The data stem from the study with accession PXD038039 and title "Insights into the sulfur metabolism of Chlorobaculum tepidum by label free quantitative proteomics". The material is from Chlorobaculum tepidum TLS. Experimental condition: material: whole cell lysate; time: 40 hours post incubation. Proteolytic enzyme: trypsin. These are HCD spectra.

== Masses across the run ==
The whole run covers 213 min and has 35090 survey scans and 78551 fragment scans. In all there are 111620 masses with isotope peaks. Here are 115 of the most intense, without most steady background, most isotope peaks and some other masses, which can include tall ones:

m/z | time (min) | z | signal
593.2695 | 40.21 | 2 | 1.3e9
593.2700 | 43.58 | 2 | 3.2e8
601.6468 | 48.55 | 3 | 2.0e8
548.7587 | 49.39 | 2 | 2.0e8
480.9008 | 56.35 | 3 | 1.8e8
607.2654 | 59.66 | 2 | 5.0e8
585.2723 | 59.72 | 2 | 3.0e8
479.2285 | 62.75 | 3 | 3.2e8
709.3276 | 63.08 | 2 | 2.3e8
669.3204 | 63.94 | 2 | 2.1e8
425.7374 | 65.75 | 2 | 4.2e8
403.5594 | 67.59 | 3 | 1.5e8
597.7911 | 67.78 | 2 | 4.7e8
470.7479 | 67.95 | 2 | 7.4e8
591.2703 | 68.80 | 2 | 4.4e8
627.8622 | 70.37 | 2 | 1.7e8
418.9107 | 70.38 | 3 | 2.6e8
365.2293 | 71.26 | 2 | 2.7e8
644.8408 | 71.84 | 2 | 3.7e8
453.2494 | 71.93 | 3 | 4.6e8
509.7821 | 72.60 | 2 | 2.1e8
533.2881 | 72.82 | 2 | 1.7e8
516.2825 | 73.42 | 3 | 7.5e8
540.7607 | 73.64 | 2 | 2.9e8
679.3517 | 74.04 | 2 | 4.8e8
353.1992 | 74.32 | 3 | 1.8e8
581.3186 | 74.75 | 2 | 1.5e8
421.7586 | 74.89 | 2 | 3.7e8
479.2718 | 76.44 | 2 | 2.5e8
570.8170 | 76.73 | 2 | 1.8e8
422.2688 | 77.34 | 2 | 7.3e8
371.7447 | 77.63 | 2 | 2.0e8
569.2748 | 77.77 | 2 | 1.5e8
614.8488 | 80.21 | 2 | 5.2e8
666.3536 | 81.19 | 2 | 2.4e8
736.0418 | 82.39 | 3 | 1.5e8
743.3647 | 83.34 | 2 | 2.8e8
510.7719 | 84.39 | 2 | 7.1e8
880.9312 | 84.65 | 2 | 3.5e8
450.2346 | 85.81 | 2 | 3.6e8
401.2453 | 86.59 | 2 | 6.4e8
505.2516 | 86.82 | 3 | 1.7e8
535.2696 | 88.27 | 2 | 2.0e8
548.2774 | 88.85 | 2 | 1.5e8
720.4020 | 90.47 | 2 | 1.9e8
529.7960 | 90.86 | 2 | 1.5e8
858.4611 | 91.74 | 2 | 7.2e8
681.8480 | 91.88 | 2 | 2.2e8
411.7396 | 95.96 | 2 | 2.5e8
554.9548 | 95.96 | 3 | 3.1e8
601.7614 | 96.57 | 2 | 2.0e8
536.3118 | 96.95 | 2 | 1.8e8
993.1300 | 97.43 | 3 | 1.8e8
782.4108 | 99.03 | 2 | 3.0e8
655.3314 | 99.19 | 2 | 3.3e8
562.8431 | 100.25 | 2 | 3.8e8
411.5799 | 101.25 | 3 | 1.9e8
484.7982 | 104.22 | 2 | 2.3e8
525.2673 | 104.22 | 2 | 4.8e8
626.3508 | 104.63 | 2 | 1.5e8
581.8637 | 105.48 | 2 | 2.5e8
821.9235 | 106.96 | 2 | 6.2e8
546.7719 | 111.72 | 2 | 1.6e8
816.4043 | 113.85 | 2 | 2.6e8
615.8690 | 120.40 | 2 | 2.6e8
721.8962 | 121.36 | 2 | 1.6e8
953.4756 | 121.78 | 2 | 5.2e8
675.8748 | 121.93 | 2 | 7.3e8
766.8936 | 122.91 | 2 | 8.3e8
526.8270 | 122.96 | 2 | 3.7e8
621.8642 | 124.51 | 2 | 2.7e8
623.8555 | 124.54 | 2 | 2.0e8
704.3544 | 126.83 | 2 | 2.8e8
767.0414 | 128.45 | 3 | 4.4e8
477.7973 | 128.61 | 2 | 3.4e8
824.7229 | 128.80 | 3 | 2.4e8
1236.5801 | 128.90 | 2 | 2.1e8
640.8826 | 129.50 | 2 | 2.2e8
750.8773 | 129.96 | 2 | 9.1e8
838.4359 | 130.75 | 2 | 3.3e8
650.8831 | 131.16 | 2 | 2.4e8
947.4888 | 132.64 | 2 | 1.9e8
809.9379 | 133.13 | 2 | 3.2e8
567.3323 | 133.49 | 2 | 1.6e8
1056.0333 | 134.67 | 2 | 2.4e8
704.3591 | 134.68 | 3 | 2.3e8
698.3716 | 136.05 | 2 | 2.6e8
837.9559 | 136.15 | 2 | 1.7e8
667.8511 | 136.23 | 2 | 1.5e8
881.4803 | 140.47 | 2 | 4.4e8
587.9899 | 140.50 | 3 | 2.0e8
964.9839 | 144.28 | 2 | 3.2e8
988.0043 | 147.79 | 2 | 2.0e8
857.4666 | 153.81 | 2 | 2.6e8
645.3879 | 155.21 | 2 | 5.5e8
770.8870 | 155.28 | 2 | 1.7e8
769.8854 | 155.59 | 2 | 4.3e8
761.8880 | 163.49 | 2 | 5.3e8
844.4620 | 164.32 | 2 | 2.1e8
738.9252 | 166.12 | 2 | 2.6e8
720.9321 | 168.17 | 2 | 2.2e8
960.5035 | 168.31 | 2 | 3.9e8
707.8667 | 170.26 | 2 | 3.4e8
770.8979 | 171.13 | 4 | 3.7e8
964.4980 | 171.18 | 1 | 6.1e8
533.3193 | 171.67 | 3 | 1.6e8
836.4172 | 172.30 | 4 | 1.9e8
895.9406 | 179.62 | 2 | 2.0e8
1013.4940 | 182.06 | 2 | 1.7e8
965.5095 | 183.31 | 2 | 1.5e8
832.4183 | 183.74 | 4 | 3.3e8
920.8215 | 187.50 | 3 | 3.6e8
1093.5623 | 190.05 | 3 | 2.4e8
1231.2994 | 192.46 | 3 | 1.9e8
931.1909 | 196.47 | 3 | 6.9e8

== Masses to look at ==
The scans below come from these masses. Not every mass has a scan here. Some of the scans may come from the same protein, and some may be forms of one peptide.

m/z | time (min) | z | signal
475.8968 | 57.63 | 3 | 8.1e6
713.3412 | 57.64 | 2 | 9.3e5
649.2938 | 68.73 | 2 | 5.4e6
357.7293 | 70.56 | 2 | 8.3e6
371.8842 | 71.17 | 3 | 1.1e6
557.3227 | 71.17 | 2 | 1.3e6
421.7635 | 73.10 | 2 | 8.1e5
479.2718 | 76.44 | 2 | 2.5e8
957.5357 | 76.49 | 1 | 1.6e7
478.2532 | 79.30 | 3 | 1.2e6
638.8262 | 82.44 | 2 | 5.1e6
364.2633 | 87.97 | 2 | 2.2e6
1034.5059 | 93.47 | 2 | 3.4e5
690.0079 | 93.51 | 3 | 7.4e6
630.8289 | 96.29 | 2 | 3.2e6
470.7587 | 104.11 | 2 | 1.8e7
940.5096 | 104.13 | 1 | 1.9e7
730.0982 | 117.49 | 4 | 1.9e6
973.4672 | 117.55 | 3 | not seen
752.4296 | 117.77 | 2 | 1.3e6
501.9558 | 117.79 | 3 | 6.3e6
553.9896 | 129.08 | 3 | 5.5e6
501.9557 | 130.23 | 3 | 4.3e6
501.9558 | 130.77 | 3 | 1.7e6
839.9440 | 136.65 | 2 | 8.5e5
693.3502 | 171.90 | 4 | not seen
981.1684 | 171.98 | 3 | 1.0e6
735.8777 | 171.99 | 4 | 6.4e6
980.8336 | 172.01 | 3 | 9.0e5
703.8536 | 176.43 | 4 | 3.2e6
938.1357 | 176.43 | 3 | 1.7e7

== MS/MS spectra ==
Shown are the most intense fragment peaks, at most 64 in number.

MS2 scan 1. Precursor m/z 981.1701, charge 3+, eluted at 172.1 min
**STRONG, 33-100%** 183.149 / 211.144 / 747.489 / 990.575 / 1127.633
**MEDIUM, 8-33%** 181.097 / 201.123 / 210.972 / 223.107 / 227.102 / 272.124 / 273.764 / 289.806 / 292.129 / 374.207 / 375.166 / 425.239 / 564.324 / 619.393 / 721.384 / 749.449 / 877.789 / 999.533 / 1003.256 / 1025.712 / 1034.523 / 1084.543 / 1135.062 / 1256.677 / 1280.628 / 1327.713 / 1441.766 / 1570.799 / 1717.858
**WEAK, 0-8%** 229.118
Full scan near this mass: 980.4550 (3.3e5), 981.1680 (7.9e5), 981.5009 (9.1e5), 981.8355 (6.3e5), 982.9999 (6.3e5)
Annotated peaks: 747.489 (y6) | 990.575 (y9 +GAD) | 1127.633 (y10 +H) | 564.324 (y10^2+) | 1256.677 (y11 +E) | 1327.713 (y12 +A) | 1441.766 (y13 +N) | 721.384 (y13^2+) | 1570.799 (y14 +E) | 1717.858 (y15 +F) | 1084.543 (y19^2+) | 1135.062 (y20^2+ +T) | 1280.628 (y22^2+ +YQ) | 183.149 (internal PI-28) | 201.123 (internal DL-28) | 211.144 (internal PI) | 229.118 (internal DL) | 292.129 (internal YQ) | 374.207 (internal PIY)
Peptide call: AVPIYQTTSYVFENAEHGADLFALRK isolated at M+1 [0.90]
Protein: O-acetylhomoserine (Thiol)-lyase (cysD, Q8KES8)

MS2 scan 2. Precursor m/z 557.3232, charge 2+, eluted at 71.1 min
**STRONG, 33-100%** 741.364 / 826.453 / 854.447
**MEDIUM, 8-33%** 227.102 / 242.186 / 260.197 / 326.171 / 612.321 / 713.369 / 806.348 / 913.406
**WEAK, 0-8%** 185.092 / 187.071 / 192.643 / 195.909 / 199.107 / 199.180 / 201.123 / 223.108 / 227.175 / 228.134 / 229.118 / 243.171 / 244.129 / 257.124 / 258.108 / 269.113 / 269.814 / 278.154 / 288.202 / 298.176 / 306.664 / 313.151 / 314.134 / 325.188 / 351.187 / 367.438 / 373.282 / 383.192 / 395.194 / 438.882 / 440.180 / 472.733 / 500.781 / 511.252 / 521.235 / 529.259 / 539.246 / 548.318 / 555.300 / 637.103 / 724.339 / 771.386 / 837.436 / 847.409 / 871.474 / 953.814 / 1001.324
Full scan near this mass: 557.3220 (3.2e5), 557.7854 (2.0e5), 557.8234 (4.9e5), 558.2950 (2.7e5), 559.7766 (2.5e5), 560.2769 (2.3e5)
Annotated peaks: 260.197 (y2 +KL) | 373.282 (y3 +L) | 555.300 (b5) | 278.154 (b5^2+) | 612.321 (b6 +G) | 306.664 (b6^2+) | 741.364 (b7 +E) | 854.447 (b8 +L) | 242.186 (y2-18) | 243.171 (y2-17) | 724.339 (b7-17) | 713.369 (a7) | 826.453 (a8) | 548.318 (p-18^2+) | 187.071 (internal GE) | 257.124 (internal QAG) | 258.108 (internal AGE)
Peptide call: RQAQAGELKL [0.90]
Protein: OmpA family protein (CT1353, Q8KCR0)

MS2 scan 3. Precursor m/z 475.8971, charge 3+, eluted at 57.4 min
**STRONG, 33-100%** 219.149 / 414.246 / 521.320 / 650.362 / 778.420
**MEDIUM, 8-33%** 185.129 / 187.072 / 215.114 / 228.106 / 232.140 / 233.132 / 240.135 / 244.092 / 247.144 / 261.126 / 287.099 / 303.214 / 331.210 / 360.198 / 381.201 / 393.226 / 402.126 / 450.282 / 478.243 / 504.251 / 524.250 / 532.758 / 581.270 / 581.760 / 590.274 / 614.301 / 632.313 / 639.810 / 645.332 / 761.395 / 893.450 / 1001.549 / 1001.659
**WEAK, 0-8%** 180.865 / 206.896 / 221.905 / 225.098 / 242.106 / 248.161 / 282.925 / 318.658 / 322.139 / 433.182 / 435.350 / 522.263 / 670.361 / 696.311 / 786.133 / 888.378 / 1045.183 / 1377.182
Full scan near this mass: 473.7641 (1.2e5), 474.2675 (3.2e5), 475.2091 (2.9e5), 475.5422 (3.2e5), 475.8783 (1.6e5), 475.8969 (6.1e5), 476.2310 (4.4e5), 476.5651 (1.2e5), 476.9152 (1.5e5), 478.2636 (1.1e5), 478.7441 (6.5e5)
Annotated peaks: 303.214 (y2 +RK) | 450.282 (y3 +F) | 521.320 (y4 +A) | 650.362 (y5 +E) | 778.420 (y6 +Q) | 893.450 (y7 +D) | 504.251 (y8^2+ +N) | 532.758 (y9^2+ +G) | 590.274 (y10^2+ +D) | 639.810 (y11^2+ +V) | 247.144 (b2 +FV) | 761.395 (y6-17) | 381.201 (y6-17^2+) | 524.250 (y9-17^2+) | 581.270 (y10-18^2+) | 581.760 (y10-17^2+) | 219.149 (a2) | 244.092 (internal DQ) | 287.099 (internal DGN) | 402.126 (internal DGND)
Peptide call: FVDGNDQEAFRK [0.99]
Protein: O-acetylhomoserine (Thiol)-lyase (cysD, Q8KES8)

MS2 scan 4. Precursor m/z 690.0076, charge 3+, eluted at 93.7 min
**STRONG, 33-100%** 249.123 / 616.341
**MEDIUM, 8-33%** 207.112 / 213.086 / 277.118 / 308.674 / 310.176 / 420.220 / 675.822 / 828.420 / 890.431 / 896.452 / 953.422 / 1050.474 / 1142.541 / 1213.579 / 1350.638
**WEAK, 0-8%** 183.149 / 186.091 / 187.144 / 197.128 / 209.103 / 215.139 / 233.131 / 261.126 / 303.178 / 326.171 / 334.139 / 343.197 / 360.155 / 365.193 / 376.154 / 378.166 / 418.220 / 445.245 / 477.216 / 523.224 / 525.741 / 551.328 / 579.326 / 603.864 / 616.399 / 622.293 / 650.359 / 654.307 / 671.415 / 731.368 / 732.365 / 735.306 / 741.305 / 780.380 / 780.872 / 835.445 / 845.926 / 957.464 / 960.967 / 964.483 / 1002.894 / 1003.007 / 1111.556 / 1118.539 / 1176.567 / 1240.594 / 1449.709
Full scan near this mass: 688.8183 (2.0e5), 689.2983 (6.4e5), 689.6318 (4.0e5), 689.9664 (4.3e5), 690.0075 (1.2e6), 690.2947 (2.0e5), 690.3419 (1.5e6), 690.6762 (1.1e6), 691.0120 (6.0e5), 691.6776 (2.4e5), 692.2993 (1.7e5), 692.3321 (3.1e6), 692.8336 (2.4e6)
Annotated peaks: 420.220 (y4) | 616.341 (y6 +PV) | 308.674 (y6^2+) | 731.368 (y7 +D) | 828.420 (y8 +P) | 957.464 (y9 +E) | 1142.541 (y11 +GQ) | 1213.579 (y12 +A) | 1350.638 (y13 +H) | 675.822 (y13^2+) | 1449.709 (y14 +V) | 845.926 (y16^2+ +LQ) | 896.452 (y17^2+ +T) | 960.967 (y18^2+ +E) | 277.118 (b2 +FE) | 378.166 (b3 +T) | 1111.556 (b10) | 1240.594 (b11 +E) | 780.380 (y15-18^2+) | 780.872 (y15-17^2+) | 360.155 (b3-18) | 249.123 (a2) | 187.144 (internal TL-28) | 197.128 (internal PV) | 209.103 (internal HA) | 213.086 (internal PD) | 215.139 (internal TL) | 343.197 (internal TLQ) | 365.193 (internal QVH)
Peptide call: FETLQVHAGQEPDPVTGSR [0.99]
Protein: O-acetylhomoserine (Thiol)-lyase (cysD, Q8KES8)

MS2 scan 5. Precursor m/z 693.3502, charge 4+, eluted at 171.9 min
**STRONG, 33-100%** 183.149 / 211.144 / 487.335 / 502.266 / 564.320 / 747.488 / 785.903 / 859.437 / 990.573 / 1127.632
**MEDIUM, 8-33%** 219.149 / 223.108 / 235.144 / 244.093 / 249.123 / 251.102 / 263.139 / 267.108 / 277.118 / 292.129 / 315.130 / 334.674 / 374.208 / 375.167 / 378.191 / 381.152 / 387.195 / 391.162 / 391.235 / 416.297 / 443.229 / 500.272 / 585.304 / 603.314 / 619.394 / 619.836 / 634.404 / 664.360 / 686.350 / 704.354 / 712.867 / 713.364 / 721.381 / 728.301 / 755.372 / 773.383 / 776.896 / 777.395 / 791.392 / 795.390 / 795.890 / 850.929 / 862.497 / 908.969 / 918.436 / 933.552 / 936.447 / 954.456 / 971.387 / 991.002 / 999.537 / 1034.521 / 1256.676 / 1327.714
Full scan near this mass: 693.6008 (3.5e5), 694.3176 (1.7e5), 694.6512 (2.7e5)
Annotated peaks: 416.297 (y3 +LRK) | 487.335 (y4 +A) | 634.404 (y5 +F) | 747.488 (y6 +L) | 933.552 (y8 +AD) | 990.573 (y9 +G) | 1127.632 (y10 +H) | 564.320 (y10^2+) | 1256.676 (y11 +E) | 1327.714 (y12 +A) | 664.360 (y12^2+) | 721.381 (y13^2+ +N) | 785.903 (y14^2+ +E) | 859.437 (y15^2+ +F) | 908.969 (y16^2+ +V) | 211.144 (b2 +PI) | 374.208 (b3 +Y) | 502.266 (b4 +Q) | 603.314 (b5 +T) | 704.354 (b6 +T) | 791.392 (b7 +S) | 954.456 (b8 +Y) | 619.836 (y11-18^2+) | 712.867 (y13-17^2+) | 776.896 (y14-18^2+) | 777.395 (y14-17^2+) | 850.929 (y15-17^2+) | 585.304 (b5-18) | 686.350 (b6-18) | 773.383 (b7-18) | 936.447 (b8-18) | 183.149 (a2) | 223.108 (internal SY-28) | 235.144 (internal YV-28) | 244.093 (internal EN) | 249.123 (internal FE-28) | 251.102 (internal SY) | 263.139 (internal YV) | 267.108 (internal EH) | 277.118 (internal FE) | 292.129 (internal YQ) | 315.130 (internal ENA) | 381.152 (internal HGAD) | 391.162 (internal FEN) | 713.364 (y13-17^2+ M+1)
Peptide call: PIYQTTSYVFENAEHGADLFALRK [0.99]
Protein: O-acetylhomoserine (Thiol)-lyase (cysD, Q8KES8)

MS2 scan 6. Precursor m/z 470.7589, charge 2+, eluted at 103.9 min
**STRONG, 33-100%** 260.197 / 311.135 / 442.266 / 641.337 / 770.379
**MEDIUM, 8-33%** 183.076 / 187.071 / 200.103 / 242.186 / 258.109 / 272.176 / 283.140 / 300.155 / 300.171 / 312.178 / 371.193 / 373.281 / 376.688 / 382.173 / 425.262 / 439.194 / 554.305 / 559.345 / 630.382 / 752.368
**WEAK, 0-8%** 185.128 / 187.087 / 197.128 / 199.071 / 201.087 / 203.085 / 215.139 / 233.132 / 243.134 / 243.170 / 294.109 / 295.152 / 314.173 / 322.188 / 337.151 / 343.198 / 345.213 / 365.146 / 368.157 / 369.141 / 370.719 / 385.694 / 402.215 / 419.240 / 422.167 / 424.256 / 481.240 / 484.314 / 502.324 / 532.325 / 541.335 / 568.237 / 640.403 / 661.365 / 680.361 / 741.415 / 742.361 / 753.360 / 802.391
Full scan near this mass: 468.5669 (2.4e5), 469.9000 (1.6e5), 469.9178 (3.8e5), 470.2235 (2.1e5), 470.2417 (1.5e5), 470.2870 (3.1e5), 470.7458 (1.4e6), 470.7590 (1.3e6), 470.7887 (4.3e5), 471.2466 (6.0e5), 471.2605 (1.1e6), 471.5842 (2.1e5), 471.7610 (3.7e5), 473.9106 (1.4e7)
Against scan 2, the neutral mass is about 173.13 Da lighter. The peaks in common include scan 2's y2 and y3. Moved by the same mass: scan 2's b5 to 382.173 (b4 here), b6 to 439.194 (b5 here), b7 to 568.237 (b6 here).
Annotated peaks: 260.197 (y2 +KL) | 373.281 (y3 +L) | 502.324 (y4 +E) | 559.345 (y5 +G) | 630.382 (y6 +A) | 183.076 (b2 +[Gln->pyro-Glu]-QA) | 311.135 (b3 +Q) | 382.173 (b4 +A) | 439.194 (b5 +G) | 568.237 (b6 +E) | 242.186 (y2-18) | 243.170 (y2-17) | 484.314 (y4-18) | 541.335 (y5-18) | 741.415 (y7-17) | 370.719 (y7-18^2+) | 294.109 (b3-17) | 365.146 (b4-17) | 422.167 (b5-17) | 283.140 (a3) | 187.071 (internal GE) | 200.103 (internal AQ) | 215.139 (internal EL-28) | 243.134 (internal EL) | 258.109 (internal AGE) | 300.155 (internal GEL) | 371.193 (internal AGEL)
Peptide call: [Gln->pyro-Glu]-QAQAGELKL [0.99]
Protein: OmpA family protein (CT1353, Q8KCR0)

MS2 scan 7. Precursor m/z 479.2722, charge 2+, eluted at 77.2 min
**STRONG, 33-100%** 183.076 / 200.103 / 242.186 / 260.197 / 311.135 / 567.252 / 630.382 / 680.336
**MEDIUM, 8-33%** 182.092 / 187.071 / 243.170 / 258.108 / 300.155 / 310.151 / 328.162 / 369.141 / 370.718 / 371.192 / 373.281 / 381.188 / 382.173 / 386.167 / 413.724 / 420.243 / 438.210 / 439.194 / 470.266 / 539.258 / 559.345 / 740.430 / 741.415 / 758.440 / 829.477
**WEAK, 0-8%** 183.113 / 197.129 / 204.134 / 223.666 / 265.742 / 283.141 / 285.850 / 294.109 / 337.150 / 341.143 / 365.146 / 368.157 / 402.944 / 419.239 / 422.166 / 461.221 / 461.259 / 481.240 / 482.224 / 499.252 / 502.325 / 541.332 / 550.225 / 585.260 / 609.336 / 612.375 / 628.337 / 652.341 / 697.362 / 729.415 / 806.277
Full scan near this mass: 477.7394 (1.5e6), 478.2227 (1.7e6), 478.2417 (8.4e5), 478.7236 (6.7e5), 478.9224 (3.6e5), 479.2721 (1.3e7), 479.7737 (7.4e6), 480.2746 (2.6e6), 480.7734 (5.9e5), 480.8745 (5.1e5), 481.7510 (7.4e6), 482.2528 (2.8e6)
Compared with scan 6, the neutral mass is about 17.03 Da heavier. Shared peaks include that scan's y2, y3, y4, y5 and y6. Shifted by that mass: that scan's b2 to 200.103, b3 to 328.162, b6 to 585.260.
Annotated peaks: 260.197 (y2 +KL) | 373.281 (y3 +L) | 502.325 (y4 +E) | 559.345 (y5 +G) | 630.382 (y6 +A) | 758.440 (y7 +Q) | 829.477 (y8 +A) | 200.103 (b2 +QA) | 328.162 (b3 +Q) | 585.260 (b6 +AGE) | 413.724 (b8^2+ +LK) | 242.186 (y2-18) | 243.170 (y2-17) | 541.332 (y5-18) | 612.375 (y6-18) | 740.430 (y7-18) | 741.415 (y7-17) | 370.718 (y7-18^2+) | 182.092 (b2-18) | 183.076 (b2-17) | 310.151 (b3-18) | 311.135 (b3-17) | 381.188 (b4-18) | 382.173 (b4-17) | 438.210 (b5-18) | 439.194 (b5-17) | 567.252 (b6-18) | 680.336 (b7-18) | 470.266 (p-18^2+) | 187.071 (internal GE) | 258.108 (internal AGE) | 300.155 (internal GEL) | 371.192 (internal AGEL) | 386.167 (internal QAGE)
Peptide call: QAQAGELKL [0.99]
Protein: OmpA family protein (CT1353, Q8KCR0)

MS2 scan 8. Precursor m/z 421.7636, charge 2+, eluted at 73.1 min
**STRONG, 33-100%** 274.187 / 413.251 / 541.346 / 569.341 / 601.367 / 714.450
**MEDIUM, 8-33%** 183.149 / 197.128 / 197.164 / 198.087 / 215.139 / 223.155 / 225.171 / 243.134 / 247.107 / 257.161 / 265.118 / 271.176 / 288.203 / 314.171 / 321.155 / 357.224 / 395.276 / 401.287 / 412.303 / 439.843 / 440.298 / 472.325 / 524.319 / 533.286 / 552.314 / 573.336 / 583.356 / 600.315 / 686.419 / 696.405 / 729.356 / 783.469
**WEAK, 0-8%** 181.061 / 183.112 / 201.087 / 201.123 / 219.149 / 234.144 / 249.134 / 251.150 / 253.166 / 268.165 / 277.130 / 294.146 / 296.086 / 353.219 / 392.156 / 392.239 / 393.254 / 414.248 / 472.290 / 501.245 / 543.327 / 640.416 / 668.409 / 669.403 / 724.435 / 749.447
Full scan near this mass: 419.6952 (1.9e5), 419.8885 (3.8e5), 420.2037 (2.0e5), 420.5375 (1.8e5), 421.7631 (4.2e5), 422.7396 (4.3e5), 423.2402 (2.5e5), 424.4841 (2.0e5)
Annotated peaks: 274.187 (y2 +VR) | 573.336 (y5 +GIE) | 686.419 (y6 +L) | 440.298 (b4) | 569.341 (b5 +E) | 668.409 (b6 +V) | 257.161 (y2-17) | 253.166 (b2-17) | 552.314 (b5-17) | 412.303 (a4) | 541.346 (a5) | 640.416 (a6) | 413.251 (p-17^2+)
Peptide call: RLGIEVR [0.99]
Protein: O-acetylhomoserine (Thiol)-lyase (cysD, Q8KES8)

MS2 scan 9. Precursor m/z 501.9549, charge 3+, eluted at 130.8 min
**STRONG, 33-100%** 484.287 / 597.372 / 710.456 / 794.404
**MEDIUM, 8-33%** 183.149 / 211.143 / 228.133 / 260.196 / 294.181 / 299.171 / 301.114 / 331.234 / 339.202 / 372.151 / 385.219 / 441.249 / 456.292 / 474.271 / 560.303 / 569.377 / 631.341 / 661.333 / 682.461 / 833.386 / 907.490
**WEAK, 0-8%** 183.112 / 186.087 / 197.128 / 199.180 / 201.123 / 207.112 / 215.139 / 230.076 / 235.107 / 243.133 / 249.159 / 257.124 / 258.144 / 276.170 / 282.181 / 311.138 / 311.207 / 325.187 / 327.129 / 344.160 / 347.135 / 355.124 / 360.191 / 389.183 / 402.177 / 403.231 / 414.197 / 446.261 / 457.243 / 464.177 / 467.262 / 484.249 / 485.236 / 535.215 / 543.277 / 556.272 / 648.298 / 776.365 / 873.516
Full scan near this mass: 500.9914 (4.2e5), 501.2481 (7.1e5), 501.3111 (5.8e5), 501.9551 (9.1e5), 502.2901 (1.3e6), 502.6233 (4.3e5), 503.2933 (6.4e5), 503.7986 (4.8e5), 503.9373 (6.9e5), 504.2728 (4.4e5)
Annotated peaks: 260.196 (y2 +LK) | 331.234 (y3 +A) | 446.261 (y4 +D) | 560.303 (y5 +N) | 631.341 (y6 +A) | 794.404 (y7 +Y) | 907.490 (y8 +I) | 385.219 (b3 +RVE) | 484.287 (b4 +V) | 597.372 (b5 +L) | 710.456 (b6 +I) | 873.516 (b7 +Y) | 543.277 (y5-17) | 467.262 (b4-17) | 456.292 (a4) | 569.377 (a5) | 682.461 (a6) | 186.087 (internal AN) | 207.112 (internal YA-28) | 230.076 (internal ND) | 235.107 (internal YA) | 301.114 (internal AND) | 372.151 (internal ANDA) | 414.197 (internal NDAL) | 464.177 (internal YAND)
Peptide call: RVEVLIYANDALK [0.99]
Protein: OmpA family protein (CT1353, Q8KCR0)
Probably co-isolated: LNAAADLGNGYFFK/3 at m/z 500.92, with 228.133 (b2) | 294.181 (y2) | 299.171 (b3) | 441.249 (b5) | 556.272 (b6) | 661.333 (y5)

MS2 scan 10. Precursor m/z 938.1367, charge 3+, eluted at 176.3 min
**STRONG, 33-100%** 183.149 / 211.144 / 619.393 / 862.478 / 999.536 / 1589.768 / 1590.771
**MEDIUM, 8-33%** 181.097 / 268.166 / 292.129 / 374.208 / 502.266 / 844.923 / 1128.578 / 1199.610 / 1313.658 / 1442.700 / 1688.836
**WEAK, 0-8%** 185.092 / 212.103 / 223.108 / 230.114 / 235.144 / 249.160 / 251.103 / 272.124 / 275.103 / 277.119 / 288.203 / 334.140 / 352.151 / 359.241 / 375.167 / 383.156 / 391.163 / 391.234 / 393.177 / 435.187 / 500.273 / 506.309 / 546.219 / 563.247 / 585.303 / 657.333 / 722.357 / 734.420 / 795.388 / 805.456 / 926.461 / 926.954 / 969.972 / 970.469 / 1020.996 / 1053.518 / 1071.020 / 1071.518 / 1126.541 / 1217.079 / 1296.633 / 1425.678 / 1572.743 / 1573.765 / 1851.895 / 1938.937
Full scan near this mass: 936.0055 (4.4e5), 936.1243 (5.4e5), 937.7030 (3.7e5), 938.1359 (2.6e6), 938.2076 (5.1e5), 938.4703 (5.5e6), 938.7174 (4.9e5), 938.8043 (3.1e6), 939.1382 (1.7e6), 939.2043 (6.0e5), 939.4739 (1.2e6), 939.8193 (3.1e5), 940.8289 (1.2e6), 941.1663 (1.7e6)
Annotated peaks: 288.203 (y2 +LR) | 359.241 (y3 +A) | 506.309 (y4 +F) | 619.393 (y5 +L) | 734.420 (y6 +D) | 805.456 (y7 +A) | 862.478 (y8 +G) | 999.536 (y9 +H) | 500.273 (y9^2+) | 1128.578 (y10 +E) | 1199.610 (y11 +A) | 1313.658 (y12 +N) | 657.333 (y12^2+) | 1442.700 (y13 +E) | 1589.768 (y14 +F) | 795.388 (y14^2+) | 1688.836 (y15 +V) | 844.923 (y15^2+) | 1851.895 (y16 +Y) | 926.461 (y16^2+) | 1938.937 (y17 +S) | 969.972 (y17^2+) | 1071.020 (y19^2+ +TT) | 268.166 (b3 +AVP) | 1296.633 (y12-17) | 1425.678 (y13-17) | 1572.743 (y14-17) | 1126.541 (y20-17^2+) | 183.149 (internal PI-28) | 211.144 (internal PI) | 212.103 (internal QT-18) | 223.108 (internal SY-28) | 230.114 (internal QT) | 251.103 (internal SY) | 277.119 (internal FE) | 292.129 (internal YQ) | 334.140 (internal TSY-18) | 352.151 (internal TSY) | 374.208 (internal PIY) | 375.167 (internal YQT-18) | 391.163 (internal FEN) | 393.177 (internal YQT) | 502.266 (internal PIYQ) | 970.469 (y17^2+ M+1) | 1071.518 (y19^2+ M+1) | 1590.771 (y14 M+1)
Peptide call: AVPIYQTTSYVFENAEHGADLFALR [0.99]
Protein: O-acetylhomoserine (Thiol)-lyase (cysD, Q8KES8)

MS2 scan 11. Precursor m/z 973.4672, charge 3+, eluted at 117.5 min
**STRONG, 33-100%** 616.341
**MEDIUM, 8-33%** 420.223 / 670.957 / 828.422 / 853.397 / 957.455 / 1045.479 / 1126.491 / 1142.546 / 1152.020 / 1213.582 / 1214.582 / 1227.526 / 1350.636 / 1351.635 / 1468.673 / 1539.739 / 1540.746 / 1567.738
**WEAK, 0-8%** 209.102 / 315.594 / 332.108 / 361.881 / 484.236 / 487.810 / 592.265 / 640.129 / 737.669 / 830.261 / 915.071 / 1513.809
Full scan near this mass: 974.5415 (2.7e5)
Annotated peaks: 420.223 (y4) | 616.341 (y6 +PV) | 828.422 (y8 +PD) | 957.455 (y9 +E) | 1142.546 (y11 +GQ) | 1213.582 (y12 +A) | 1350.636 (y13 +H) | 332.108 (b3 +SED) | 1126.491 (b9) | 1227.526 (b10 +T) | 1468.673 (b12 +LQ) | 1567.738 (b13 +V) | 1045.479 (b18^2+) | 1539.739 (a13) | 209.102 (internal HA) | 1214.582 (y12 M+1) | 1351.635 (y13 M+1) | 1540.746 (a13 M+1)
Peptide call: SEDNTFRFETLQVHAGQEPDPVTGSR isolated at M+1 [0.90]
Protein: O-acetylhomoserine (Thiol)-lyase (cysD, Q8KES8)

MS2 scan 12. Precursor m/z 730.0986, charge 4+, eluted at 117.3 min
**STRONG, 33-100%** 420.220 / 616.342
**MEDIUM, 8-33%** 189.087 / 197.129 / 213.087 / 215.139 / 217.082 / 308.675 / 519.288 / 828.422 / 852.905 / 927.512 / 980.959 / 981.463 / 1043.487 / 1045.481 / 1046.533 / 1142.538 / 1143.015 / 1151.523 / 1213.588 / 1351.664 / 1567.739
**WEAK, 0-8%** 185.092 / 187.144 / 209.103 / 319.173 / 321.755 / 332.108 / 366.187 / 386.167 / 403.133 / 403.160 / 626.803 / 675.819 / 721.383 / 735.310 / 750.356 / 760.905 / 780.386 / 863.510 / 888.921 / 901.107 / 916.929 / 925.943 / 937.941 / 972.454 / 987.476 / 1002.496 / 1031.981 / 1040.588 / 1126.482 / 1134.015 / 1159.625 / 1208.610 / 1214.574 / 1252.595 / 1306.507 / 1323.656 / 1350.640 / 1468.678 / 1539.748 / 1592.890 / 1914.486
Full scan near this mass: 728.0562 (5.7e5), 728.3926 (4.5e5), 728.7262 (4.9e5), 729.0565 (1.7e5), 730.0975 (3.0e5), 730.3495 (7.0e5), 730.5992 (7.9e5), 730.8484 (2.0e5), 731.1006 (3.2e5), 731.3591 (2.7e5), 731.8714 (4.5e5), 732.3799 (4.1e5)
Compared with scan 4, this peptide measures about 849.36 Da heavier. The peaks in common include that scan's y4, y6, y6^2+, y8, y11, y12, y13 and y13^2+. Moved by the same mass: that scan's b2 to 1126.482 (b9 here).
Annotated peaks: 319.173 (y3 +GSR) | 420.220 (y4 +T) | 519.288 (y5 +V) | 616.342 (y6 +P) | 308.675 (y6^2+) | 366.187 (y7^2+ +D) | 828.422 (y8 +P) | 1142.538 (y11 +GQE) | 1213.588 (y12 +A) | 1350.640 (y13 +H) | 675.819 (y13^2+) | 901.107 (y24^3+) | 217.082 (b2 +SE) | 332.108 (b3 +D) | 1126.482 (b9) | 1468.678 (b12 +TLQ) | 1567.739 (b13 +V) | 852.905 (b14^2+ +H) | 916.929 (b16^2+ +AG) | 980.959 (b17^2+ +Q) | 1045.481 (b18^2+ +E) | 1151.523 (b20^2+ +PD) | 780.386 (y15-18^2+) | 972.454 (b17-17^2+) | 1143.015 (b20-17^2+) | 189.087 (a2) | 1539.748 (a13) | 185.092 (internal PD-28) | 187.144 (internal TL-28) | 197.129 (internal PV) | 209.103 (internal HA) | 213.087 (internal PD) | 215.139 (internal TL) | 386.167 (internal AGQE) | 981.463 (b17^2+ M+1)
Peptide call: SEDNTFRFETLQVHAGQEPDPVTGSR [0.99]
Protein: O-acetylhomoserine (Thiol)-lyase (cysD, Q8KES8)

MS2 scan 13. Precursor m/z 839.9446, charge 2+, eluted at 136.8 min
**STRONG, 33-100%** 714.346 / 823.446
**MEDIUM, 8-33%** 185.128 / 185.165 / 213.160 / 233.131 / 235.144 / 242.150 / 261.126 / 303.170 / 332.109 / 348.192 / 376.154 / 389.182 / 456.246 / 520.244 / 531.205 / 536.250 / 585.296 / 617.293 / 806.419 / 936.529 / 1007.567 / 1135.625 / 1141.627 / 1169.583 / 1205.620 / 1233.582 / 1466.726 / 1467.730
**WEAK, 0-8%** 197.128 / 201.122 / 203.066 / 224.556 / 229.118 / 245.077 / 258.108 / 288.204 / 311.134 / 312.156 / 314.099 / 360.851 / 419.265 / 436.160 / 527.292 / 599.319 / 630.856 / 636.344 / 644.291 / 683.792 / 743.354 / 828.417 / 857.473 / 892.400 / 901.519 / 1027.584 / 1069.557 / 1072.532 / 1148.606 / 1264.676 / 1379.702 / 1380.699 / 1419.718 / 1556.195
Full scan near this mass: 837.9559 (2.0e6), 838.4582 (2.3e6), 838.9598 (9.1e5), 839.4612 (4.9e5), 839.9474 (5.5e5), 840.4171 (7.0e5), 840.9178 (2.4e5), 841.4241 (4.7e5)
Annotated peaks: 288.204 (y2 +LR) | 823.446 (y6) | 936.529 (y7 +I) | 1007.567 (y8 +A) | 1135.625 (y9 +Q) | 1264.676 (y10 +E) | 1379.702 (y11 +D) | 1466.726 (y12 +S) | 213.160 (b2 +VI) | 743.354 (b7) | 806.419 (y6-17) | 185.165 (a2) | 314.099 (internal SDE-18) | 332.109 (internal SDE) | 389.182 (internal PYQ) | 536.250 (internal PYQF) | 1380.699 (y11 M+1) | 1467.730 (y12 M+1)
Peptide call: VISDEQAIPYQFLR [0.99]
Protein: Rrf2 family protein (CT1702, Q8KBT1)

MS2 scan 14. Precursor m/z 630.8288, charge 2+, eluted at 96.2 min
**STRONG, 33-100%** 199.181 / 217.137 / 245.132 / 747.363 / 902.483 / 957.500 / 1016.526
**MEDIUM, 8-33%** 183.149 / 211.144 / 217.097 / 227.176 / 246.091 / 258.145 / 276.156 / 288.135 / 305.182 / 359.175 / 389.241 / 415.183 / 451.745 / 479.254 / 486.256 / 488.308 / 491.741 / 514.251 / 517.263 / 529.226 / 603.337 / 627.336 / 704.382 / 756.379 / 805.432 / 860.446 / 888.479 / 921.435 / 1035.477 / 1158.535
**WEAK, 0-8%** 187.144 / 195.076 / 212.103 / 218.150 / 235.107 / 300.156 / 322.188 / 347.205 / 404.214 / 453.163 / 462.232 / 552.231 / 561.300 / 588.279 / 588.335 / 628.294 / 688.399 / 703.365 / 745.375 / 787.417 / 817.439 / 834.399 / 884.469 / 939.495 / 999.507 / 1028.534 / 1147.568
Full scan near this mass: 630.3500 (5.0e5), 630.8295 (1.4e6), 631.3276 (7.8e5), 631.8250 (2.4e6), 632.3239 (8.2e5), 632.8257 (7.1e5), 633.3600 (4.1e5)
Annotated peaks: 276.156 (y2 +EK) | 389.241 (y3 +L) | 488.308 (y4 +V) | 603.337 (y5 +D) | 704.382 (y6 +T) | 805.432 (y7 +T) | 902.483 (y8 +P) | 451.745 (y8^2+) | 1016.526 (y9 +N) | 1147.568 (y10 +M) | 245.132 (b2 +LM) | 359.175 (b3 +N) | 258.145 (y2-18) | 787.417 (y7-18) | 884.469 (y8-18) | 999.507 (y9-17) | 217.137 (a2) | 212.103 (internal NP) | 246.091 (internal MN) | 300.156 (internal PTT) | 415.183 (internal PTTD) | 514.251 (internal PTTDV) | 627.336 (internal PTTDVL)
Peptide call: LMNPTTDVLEK [0.99]
Protein: O-acetylhomoserine (Thiol)-lyase (cysD, Q8KES8)
Probably co-isolated: FSAPLGEVDATR/2 at m/z 631.82, with 235.107 (b2) | 347.205 (y3) | 462.232 (y4) | 561.300 (y5) | 747.363 (y7) | 860.446 (y8) | 957.500 (y9) | 1028.534 (y10)

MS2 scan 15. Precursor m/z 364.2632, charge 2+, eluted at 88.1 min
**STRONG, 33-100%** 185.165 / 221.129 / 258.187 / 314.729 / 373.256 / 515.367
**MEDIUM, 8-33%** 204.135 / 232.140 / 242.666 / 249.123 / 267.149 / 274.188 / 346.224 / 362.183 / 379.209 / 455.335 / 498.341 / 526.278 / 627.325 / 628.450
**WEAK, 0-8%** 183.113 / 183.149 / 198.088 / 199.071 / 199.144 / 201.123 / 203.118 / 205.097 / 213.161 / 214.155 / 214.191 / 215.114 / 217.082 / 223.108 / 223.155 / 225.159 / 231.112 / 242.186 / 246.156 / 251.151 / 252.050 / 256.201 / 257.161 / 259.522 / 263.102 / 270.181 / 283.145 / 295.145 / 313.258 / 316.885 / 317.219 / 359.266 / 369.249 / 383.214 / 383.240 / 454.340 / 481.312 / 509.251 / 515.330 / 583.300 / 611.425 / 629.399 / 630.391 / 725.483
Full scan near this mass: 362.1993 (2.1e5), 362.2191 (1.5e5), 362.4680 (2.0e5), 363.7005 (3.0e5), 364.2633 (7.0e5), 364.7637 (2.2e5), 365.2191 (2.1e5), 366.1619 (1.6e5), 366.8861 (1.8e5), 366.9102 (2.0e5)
Annotated peaks: none
Peptide call: no peptide assigned

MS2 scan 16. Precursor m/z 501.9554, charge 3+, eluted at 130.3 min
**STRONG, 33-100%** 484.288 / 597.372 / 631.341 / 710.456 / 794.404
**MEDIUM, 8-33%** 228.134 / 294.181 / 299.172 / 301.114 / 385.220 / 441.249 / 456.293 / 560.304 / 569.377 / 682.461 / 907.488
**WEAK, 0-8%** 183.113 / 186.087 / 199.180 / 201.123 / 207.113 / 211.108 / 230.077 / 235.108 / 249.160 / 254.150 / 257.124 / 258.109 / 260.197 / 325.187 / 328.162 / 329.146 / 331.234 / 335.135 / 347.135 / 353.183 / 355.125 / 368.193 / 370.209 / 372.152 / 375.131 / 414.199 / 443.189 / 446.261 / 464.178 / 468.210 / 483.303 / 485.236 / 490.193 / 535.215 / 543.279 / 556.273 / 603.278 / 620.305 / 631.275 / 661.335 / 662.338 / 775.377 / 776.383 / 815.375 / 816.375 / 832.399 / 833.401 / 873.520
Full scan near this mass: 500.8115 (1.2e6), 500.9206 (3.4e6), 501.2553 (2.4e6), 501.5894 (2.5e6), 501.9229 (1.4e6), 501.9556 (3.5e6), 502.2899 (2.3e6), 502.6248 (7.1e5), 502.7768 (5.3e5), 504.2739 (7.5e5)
The same precursor as scan 9. Recurring here: that scan's b7, y2, y3, y4, y5, y6, y7 and y8.
Annotated peaks: 260.197 (y2 +LK) | 331.234 (y3 +A) | 446.261 (y4 +D) | 560.304 (y5 +N) | 631.341 (y6 +A) | 794.404 (y7 +Y) | 907.488 (y8 +I) | 385.220 (b3 +RVE) | 484.288 (b4 +V) | 597.372 (b5 +L) | 710.456 (b6 +I) | 873.520 (b7 +Y) | 543.279 (y5-17) | 368.193 (b3-17) | 456.293 (a4) | 569.377 (a5) | 682.461 (a6) | 186.087 (internal AN) | 207.113 (internal YA-28) | 230.077 (internal ND) | 235.108 (internal YA) | 301.114 (internal AND) | 372.152 (internal ANDA) | 414.199 (internal NDAL) | 464.178 (internal YAND)
Peptide call: RVEVLIYANDALK [0.99]
Protein: OmpA family protein (CT1353, Q8KCR0)
Probably co-isolated: LNAAADLGNGYFFK/3 at m/z 500.92, with 228.134 (b2) | 294.181 (y2) | 299.172 (b3) | 370.209 (b4) | 441.249 (b5) | 556.273 (b6) | 661.335 (y5) | 775.377 (y6) | 832.399 (y7)

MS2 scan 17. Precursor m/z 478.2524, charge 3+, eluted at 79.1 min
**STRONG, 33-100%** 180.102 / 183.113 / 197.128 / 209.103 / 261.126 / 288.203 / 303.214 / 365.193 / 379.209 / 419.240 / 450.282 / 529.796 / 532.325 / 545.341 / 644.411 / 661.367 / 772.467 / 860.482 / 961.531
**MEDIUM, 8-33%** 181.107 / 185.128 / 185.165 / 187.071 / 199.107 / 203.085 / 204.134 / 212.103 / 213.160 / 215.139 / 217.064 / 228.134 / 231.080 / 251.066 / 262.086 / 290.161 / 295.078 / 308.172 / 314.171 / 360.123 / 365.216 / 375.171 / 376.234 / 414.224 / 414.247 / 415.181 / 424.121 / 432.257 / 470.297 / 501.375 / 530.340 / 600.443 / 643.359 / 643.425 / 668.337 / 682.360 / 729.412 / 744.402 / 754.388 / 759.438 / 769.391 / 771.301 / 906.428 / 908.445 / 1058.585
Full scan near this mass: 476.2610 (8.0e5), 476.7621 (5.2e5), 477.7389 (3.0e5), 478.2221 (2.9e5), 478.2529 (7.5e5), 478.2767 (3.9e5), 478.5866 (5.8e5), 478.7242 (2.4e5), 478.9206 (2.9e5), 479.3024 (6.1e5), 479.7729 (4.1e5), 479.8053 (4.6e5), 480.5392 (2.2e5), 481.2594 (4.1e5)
Annotated peaks: 303.214 (y2 +KR) | 432.257 (y3 +E) | 545.341 (y4 +L) | 644.411 (y5 +V) | 759.438 (y6 +D) | 860.482 (y7 +T) | 961.531 (y8 +T) | 1058.585 (y9 +P) | 529.796 (y9^2+) | 261.126 (b2 +LM[Oxidation]) | 375.171 (b3 +N) | 414.247 (y3-18) | 197.128 (b2-64) | 415.181 (internal PTTD) | 470.297 (internal VLEK)
Peptide call: LM[Oxidation]NPTTDVLEKR [0.99]
Protein: O-acetylhomoserine (Thiol)-lyase (cysD, Q8KES8)
Probably co-isolated: M[Oxidation]M[Oxidation]EIPFR/2 at m/z 478.22, with 295.078 (b2) | 419.240 (y3) | 424.121 (b3) | 532.325 (y4) | 661.367 (y5)

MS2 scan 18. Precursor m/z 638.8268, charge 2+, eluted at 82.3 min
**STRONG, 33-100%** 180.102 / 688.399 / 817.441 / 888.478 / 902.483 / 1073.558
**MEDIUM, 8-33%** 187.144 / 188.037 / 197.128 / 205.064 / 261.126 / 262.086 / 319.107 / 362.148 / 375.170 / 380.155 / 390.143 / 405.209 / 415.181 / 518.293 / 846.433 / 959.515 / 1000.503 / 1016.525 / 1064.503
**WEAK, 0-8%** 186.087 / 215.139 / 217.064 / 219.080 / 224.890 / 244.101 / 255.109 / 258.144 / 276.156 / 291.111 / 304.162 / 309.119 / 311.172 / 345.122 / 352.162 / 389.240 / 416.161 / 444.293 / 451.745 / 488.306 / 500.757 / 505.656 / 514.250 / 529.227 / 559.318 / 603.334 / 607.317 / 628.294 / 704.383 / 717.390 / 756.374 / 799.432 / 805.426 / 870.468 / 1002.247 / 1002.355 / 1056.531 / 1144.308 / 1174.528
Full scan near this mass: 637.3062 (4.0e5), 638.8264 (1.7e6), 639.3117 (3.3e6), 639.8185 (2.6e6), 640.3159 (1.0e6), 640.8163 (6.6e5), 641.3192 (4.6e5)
Compared with scan 14, this peptide measures about 16.00 Da heavier. Recurring here: scan 14's y3, y4, y5, y6, y7, y8, y8^2+ and y9. Moved by the same mass: scan 14's b2 to 261.126, b3 to 375.170.
Annotated peaks: 276.156 (y2 +EK) | 389.240 (y3 +L) | 488.306 (y4 +V) | 603.334 (y5 +D) | 704.383 (y6 +T) | 805.426 (y7 +T) | 902.483 (y8 +P) | 451.745 (y8^2+) | 1016.525 (y9 +N) | 261.126 (b2 +LM[Oxidation]) | 375.170 (b3 +N) | 258.144 (y2-18) | 197.128 (b2-64) | 311.172 (b3-64)
Peptide call: LM[Oxidation]NPTTDVLEK [0.99]
Protein: O-acetylhomoserine (Thiol)-lyase (cysD, Q8KES8)
Probably co-isolated: GM[Oxidation]NAAEGILTER/2 at m/z 639.31, with 205.064 (b2) | 304.162 (y2) | 319.107 (b3) | 390.143 (b4) | 405.209 (y3) | 518.293 (y4) | 688.399 (y6) | 817.441 (y7) | 888.478 (y8) | 959.515 (y9) | 1073.558 (y10)

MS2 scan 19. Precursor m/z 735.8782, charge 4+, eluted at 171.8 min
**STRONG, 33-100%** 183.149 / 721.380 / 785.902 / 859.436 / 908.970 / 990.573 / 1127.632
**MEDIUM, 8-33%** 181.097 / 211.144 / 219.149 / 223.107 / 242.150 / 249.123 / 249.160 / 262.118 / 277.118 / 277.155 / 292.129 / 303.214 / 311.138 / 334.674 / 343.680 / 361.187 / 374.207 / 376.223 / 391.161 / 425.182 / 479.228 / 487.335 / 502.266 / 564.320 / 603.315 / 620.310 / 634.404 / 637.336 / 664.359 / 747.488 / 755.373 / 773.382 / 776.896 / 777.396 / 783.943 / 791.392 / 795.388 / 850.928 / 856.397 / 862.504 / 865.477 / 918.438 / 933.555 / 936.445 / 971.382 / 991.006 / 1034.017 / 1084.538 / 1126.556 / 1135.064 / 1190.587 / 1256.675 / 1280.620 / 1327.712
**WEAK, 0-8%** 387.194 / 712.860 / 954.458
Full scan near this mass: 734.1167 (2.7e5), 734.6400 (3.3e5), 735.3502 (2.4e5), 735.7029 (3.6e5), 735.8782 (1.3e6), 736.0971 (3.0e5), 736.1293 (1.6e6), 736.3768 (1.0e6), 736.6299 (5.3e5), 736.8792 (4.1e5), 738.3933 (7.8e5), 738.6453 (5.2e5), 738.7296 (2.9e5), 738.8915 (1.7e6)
Against scan 10, the neutral mass is about 128.10 Da heavier. Moved by the same mass: that scan's y3 to 487.335 (y4 here), y4 to 634.404 (y5 here), y5 to 747.488 (y6 here), y7 to 933.555 (y8 here), y8 to 990.573 (y9 here).
Annotated peaks: 303.214 (y2 +RK) | 487.335 (y4 +AL) | 634.404 (y5 +F) | 747.488 (y6 +L) | 933.555 (y8 +AD) | 990.573 (y9 +G) | 1127.632 (y10 +H) | 564.320 (y10^2+) | 1256.675 (y11 +E) | 1327.712 (y12 +A) | 664.359 (y12^2+) | 721.380 (y13^2+ +N) | 785.902 (y14^2+ +E) | 859.436 (y15^2+ +F) | 908.970 (y16^2+ +V) | 1034.017 (y18^2+ +SY) | 1084.538 (y19^2+ +T) | 1135.064 (y20^2+ +T) | 1280.620 (y22^2+ +YQ) | 776.896 (y14-18^2+) | 850.928 (y15-17^2+) | 1126.556 (y20-17^2+) | 1190.587 (y21-17^2+) | 183.149 (internal PI-28) | 211.144 (internal PI) | 249.123 (internal FE-28) | 249.160 (internal IY-28) | 277.118 (internal FE) | 277.155 (internal IY) | 292.129 (internal YQ) | 374.207 (internal PIY) | 391.161 (internal FEN) | 502.266 (internal PIYQ) | 603.315 (internal PIYQT)
Peptide call: AVPIYQTTSYVFENAEHGADLFALRK [0.99]
Protein: O-acetylhomoserine (Thiol)-lyase (cysD, Q8KES8)

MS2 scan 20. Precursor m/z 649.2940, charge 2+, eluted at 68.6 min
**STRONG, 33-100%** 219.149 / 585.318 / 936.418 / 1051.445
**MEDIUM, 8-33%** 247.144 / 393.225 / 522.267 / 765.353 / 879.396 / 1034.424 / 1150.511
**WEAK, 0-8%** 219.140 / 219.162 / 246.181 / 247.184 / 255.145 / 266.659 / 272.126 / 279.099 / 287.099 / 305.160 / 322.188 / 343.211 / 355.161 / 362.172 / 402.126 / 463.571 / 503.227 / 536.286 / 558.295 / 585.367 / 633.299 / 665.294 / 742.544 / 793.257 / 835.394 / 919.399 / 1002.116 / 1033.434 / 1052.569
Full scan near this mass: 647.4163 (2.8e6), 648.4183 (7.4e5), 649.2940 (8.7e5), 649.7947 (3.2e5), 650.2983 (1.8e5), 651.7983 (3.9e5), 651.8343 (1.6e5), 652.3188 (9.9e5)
Relative to scan 3, the neutral mass is about 128.10 Da lighter. The peaks in common include that scan's b2. Shifted by that mass: that scan's y3 to 322.188 (y2 here), y4 to 393.225 (y3 here), y5 to 522.267 (y4 here), y7 to 765.353 (y6 here).
Annotated peaks: 322.188 (y2 +FR) | 393.225 (y3 +A) | 522.267 (y4 +E) | 765.353 (y6 +DQ) | 879.396 (y7 +N) | 936.418 (y8 +G) | 1051.445 (y9 +D) | 1150.511 (y10 +V) | 247.144 (b2 +FV) | 362.172 (b3 +D) | 305.160 (y2-17) | 633.299 (y5-17) | 919.399 (y8-17) | 1033.434 (y9-18) | 1034.424 (y9-17) | 219.149 (a2) | 272.126 (internal VDG) | 287.099 (internal DGN) | 402.126 (internal DGND)
Peptide call: FVDGNDQEAFR [0.99]
Protein: O-acetylhomoserine (Thiol)-lyase (cysD, Q8KES8)

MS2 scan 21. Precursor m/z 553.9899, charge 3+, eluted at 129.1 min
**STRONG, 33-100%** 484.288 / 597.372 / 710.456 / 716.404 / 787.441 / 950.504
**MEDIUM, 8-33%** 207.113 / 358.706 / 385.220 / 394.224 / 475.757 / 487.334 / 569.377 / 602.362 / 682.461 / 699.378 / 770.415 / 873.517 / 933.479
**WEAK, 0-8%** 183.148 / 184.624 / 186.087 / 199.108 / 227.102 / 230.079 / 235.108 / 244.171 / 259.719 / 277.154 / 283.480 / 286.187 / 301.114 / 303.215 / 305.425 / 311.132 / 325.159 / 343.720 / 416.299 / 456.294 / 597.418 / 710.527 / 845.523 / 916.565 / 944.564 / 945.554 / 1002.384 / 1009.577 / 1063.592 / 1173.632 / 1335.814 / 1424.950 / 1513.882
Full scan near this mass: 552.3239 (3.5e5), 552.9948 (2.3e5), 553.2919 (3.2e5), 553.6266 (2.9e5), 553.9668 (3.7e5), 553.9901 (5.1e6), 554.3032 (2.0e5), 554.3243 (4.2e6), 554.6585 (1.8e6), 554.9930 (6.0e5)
Compared with scan 16, the neutral mass is about 156.10 Da heavier. Recurring here: scan 16's b3, b4, b5, b6 and b7. Moved by the same mass: scan 16's y2 to 416.299 (y3 here), y3 to 487.334 (y4 here), y4 to 602.362 (y5 here), y5 to 716.404 (y6 here), y6 to 787.441 (y7 here).
Annotated peaks: 303.215 (y2 +KR) | 416.299 (y3 +L) | 487.334 (y4 +A) | 244.171 (y4^2+) | 602.362 (y5 +D) | 716.404 (y6 +N) | 358.706 (y6^2+) | 787.441 (y7 +A) | 394.224 (y7^2+) | 950.504 (y8 +Y) | 475.757 (y8^2+) | 1063.592 (y9 +I) | 385.220 (b3 +RVE) | 484.288 (b4 +V) | 597.372 (b5 +L) | 710.456 (b6 +I) | 873.517 (b7 +Y) | 944.564 (b8 +A) | 1173.632 (b10 +ND) | 286.187 (y2-17) | 699.378 (y6-17) | 770.415 (y7-17) | 933.479 (y8-17) | 456.294 (a4) | 569.377 (a5) | 682.461 (a6) | 845.523 (a7) | 916.565 (a8) | 186.087 (internal AN) | 207.113 (internal YA-28) | 230.079 (internal ND) | 235.108 (internal YA) | 277.154 (internal IY) | 301.114 (internal AND)
Peptide call: RVEVLIYANDALKR [0.99]
Protein: OmpA family protein (CT1353, Q8KCR0)

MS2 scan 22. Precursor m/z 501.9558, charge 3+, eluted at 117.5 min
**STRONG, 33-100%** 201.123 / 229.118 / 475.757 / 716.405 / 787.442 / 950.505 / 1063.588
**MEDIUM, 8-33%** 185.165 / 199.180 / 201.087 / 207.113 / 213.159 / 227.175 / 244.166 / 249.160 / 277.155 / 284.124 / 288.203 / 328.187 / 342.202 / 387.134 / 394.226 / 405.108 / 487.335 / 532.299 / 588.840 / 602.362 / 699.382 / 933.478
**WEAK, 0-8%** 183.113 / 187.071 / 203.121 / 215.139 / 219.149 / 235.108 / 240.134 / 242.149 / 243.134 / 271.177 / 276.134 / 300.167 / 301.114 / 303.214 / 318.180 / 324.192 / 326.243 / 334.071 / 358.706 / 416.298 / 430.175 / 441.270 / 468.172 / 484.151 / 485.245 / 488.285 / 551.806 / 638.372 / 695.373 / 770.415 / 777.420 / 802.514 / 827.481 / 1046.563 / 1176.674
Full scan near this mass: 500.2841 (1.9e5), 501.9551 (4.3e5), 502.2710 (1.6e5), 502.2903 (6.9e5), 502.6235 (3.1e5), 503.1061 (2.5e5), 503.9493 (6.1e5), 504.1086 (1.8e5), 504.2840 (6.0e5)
Relative to scan 21, this peptide measures about 156.10 Da lighter. Recurring here: scan 21's y5, y6, y6^2+, y7, y7^2+, y8, y8^2+ and y9. Moved by the same mass: that scan's b3 to 229.118 (b2 here), b4 to 328.187 (b3 here), b5 to 441.270 (b4 here).
Annotated peaks: 303.214 (y2 +KR) | 416.298 (y3 +L) | 487.335 (y4 +A) | 602.362 (y5 +D) | 716.405 (y6 +N) | 358.706 (y6^2+) | 787.442 (y7 +A) | 394.226 (y7^2+) | 950.505 (y8 +Y) | 475.757 (y8^2+) | 1063.588 (y9 +I) | 532.299 (y9^2+) | 1176.674 (y10 +L) | 588.840 (y10^2+) | 638.372 (y11^2+ +V) | 229.118 (b2 +VE) | 328.187 (b3 +V) | 441.270 (b4 +L) | 699.382 (y6-17) | 770.415 (y7-17) | 933.478 (y8-17) | 1046.563 (y9-17) | 201.123 (a2) | 185.165 (internal VL-28) | 187.071 (internal DA) | 199.180 (internal LI-28) | 207.113 (internal YA-28) | 213.159 (internal VL) | 227.175 (internal LI) | 235.108 (internal YA) | 249.160 (internal IY-28) | 277.155 (internal IY) | 301.114 (internal AND) | 324.192 (internal EVL-18) | 326.243 (internal VLI) | 342.202 (internal EVL)
Peptide call: VEVLIYANDALKR [0.99]
Protein: OmpA family protein (CT1353, Q8KCR0)

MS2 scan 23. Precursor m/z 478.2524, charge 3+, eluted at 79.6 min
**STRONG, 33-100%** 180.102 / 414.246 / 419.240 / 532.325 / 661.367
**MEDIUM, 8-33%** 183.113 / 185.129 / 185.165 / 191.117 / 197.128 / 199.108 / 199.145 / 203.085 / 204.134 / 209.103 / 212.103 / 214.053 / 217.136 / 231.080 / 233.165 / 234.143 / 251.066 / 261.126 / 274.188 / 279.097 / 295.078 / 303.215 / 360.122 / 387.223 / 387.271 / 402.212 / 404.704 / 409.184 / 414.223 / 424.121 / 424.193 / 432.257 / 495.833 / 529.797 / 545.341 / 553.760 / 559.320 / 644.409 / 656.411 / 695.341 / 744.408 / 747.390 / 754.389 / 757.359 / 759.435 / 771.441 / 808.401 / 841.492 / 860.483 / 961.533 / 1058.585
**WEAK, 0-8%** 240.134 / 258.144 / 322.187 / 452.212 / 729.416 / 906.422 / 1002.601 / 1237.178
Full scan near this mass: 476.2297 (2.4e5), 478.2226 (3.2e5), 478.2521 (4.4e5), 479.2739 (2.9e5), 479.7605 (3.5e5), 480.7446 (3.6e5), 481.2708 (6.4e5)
The same precursor as scan 17. Shared peaks include that scan's y3, y4, y5, y6, y7, y8, y9 and y9^2+.
Annotated peaks: 303.215 (y2 +KR) | 432.257 (y3 +E) | 545.341 (y4 +L) | 644.409 (y5 +V) | 759.435 (y6 +D) | 860.483 (y7 +T) | 961.533 (y8 +T) | 1058.585 (y9 +P) | 529.797 (y9^2+) | 261.126 (b2 +LM[Oxidation]) | 414.246 (y3-18) | 197.128 (b2-64)
Peptide call: LM[Oxidation]NPTTDVLEKR [0.99]
Protein: O-acetylhomoserine (Thiol)-lyase (cysD, Q8KES8)
Probably co-isolated: M[Oxidation]M[Oxidation]EIPFR/2 at m/z 478.22, with 295.078 (b2) | 322.187 (y2) | 419.240 (y3) | 424.121 (b3) | 532.325 (y4) | 661.367 (y5) | 808.401 (y6)

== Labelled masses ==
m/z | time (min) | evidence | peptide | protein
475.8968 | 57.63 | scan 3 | FVDGNDQEAFRK | cysD
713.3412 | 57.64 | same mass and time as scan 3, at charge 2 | FVDGNDQEAFRK | cysD
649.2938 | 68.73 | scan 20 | FVDGNDQEAFR | cysD
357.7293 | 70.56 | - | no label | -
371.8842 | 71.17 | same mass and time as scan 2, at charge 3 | RQAQAGELKL | OmpA family protein (Q8KCR0)
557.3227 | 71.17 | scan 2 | RQAQAGELKL | OmpA family protein (Q8KCR0)
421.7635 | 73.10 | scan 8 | RLGIEVR | cysD
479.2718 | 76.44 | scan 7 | QAQAGELKL | OmpA family protein (Q8KCR0)
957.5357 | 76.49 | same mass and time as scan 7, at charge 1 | QAQAGELKL | OmpA family protein (Q8KCR0)
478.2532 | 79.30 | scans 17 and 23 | LM[Oxidation]NPTTDVLEKR | cysD
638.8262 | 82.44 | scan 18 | LM[Oxidation]NPTTDVLEK | cysD
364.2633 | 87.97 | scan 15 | no label | -
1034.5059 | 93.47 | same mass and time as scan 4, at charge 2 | FETLQVHAGQEPDPVTGSR | cysD
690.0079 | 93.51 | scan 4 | FETLQVHAGQEPDPVTGSR | cysD
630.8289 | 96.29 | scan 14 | LMNPTTDVLEK | cysD
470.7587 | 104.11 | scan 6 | [Gln->pyro-Glu]-QAQAGELKL | OmpA family protein (Q8KCR0)
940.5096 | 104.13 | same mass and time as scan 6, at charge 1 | [Gln->pyro-Glu]-QAQAGELKL | OmpA family protein (Q8KCR0)
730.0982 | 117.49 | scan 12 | SEDNTFRFETLQVHAGQEPDPVTGSR | cysD
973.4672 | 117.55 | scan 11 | SEDNTFRFETLQVHAGQEPDPVTGSR isolated at M+1 | cysD
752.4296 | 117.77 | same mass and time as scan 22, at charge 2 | VEVLIYANDALKR | OmpA family protein (Q8KCR0)
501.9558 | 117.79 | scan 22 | VEVLIYANDALKR | OmpA family protein (Q8KCR0)
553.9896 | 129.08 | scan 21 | RVEVLIYANDALKR | OmpA family protein (Q8KCR0)
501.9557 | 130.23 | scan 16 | RVEVLIYANDALK | OmpA family protein (Q8KCR0)
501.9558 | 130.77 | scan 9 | RVEVLIYANDALK | OmpA family protein (Q8KCR0)
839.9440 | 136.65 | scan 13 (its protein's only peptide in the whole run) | VISDEQAIPYQFLR | Rrf2 family protein (Q8KBT1) (rests on one peptide)
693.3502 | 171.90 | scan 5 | PIYQTTSYVFENAEHGADLFALRK | cysD
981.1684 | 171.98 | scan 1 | AVPIYQTTSYVFENAEHGADLFALRK isolated at M+1 | cysD
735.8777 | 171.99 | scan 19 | AVPIYQTTSYVFENAEHGADLFALRK | cysD
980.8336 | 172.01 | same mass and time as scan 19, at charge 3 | AVPIYQTTSYVFENAEHGADLFALRK | cysD
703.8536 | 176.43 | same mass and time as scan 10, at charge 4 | AVPIYQTTSYVFENAEHGADLFALR | cysD
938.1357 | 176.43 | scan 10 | AVPIYQTTSYVFENAEHGADLFALR | cysD

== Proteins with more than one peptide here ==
- Scans 1, 3, 4, 5, 8, 10, 11, 12, 14, 17, 18, 19, 20 and 23: 10 peptides of O-acetylhomoserine (Thiol)-lyase (cysD, Q8KES8). These scans cover residues 2-53, 61-72 and 126-144 of its 429 residues.
- Scans 2, 6, 7, 9, 16, 21 and 22: 5 peptides of OmpA family protein (CT1353, Q8KCR0). These scans cover residues 209-231 of its 231 residues.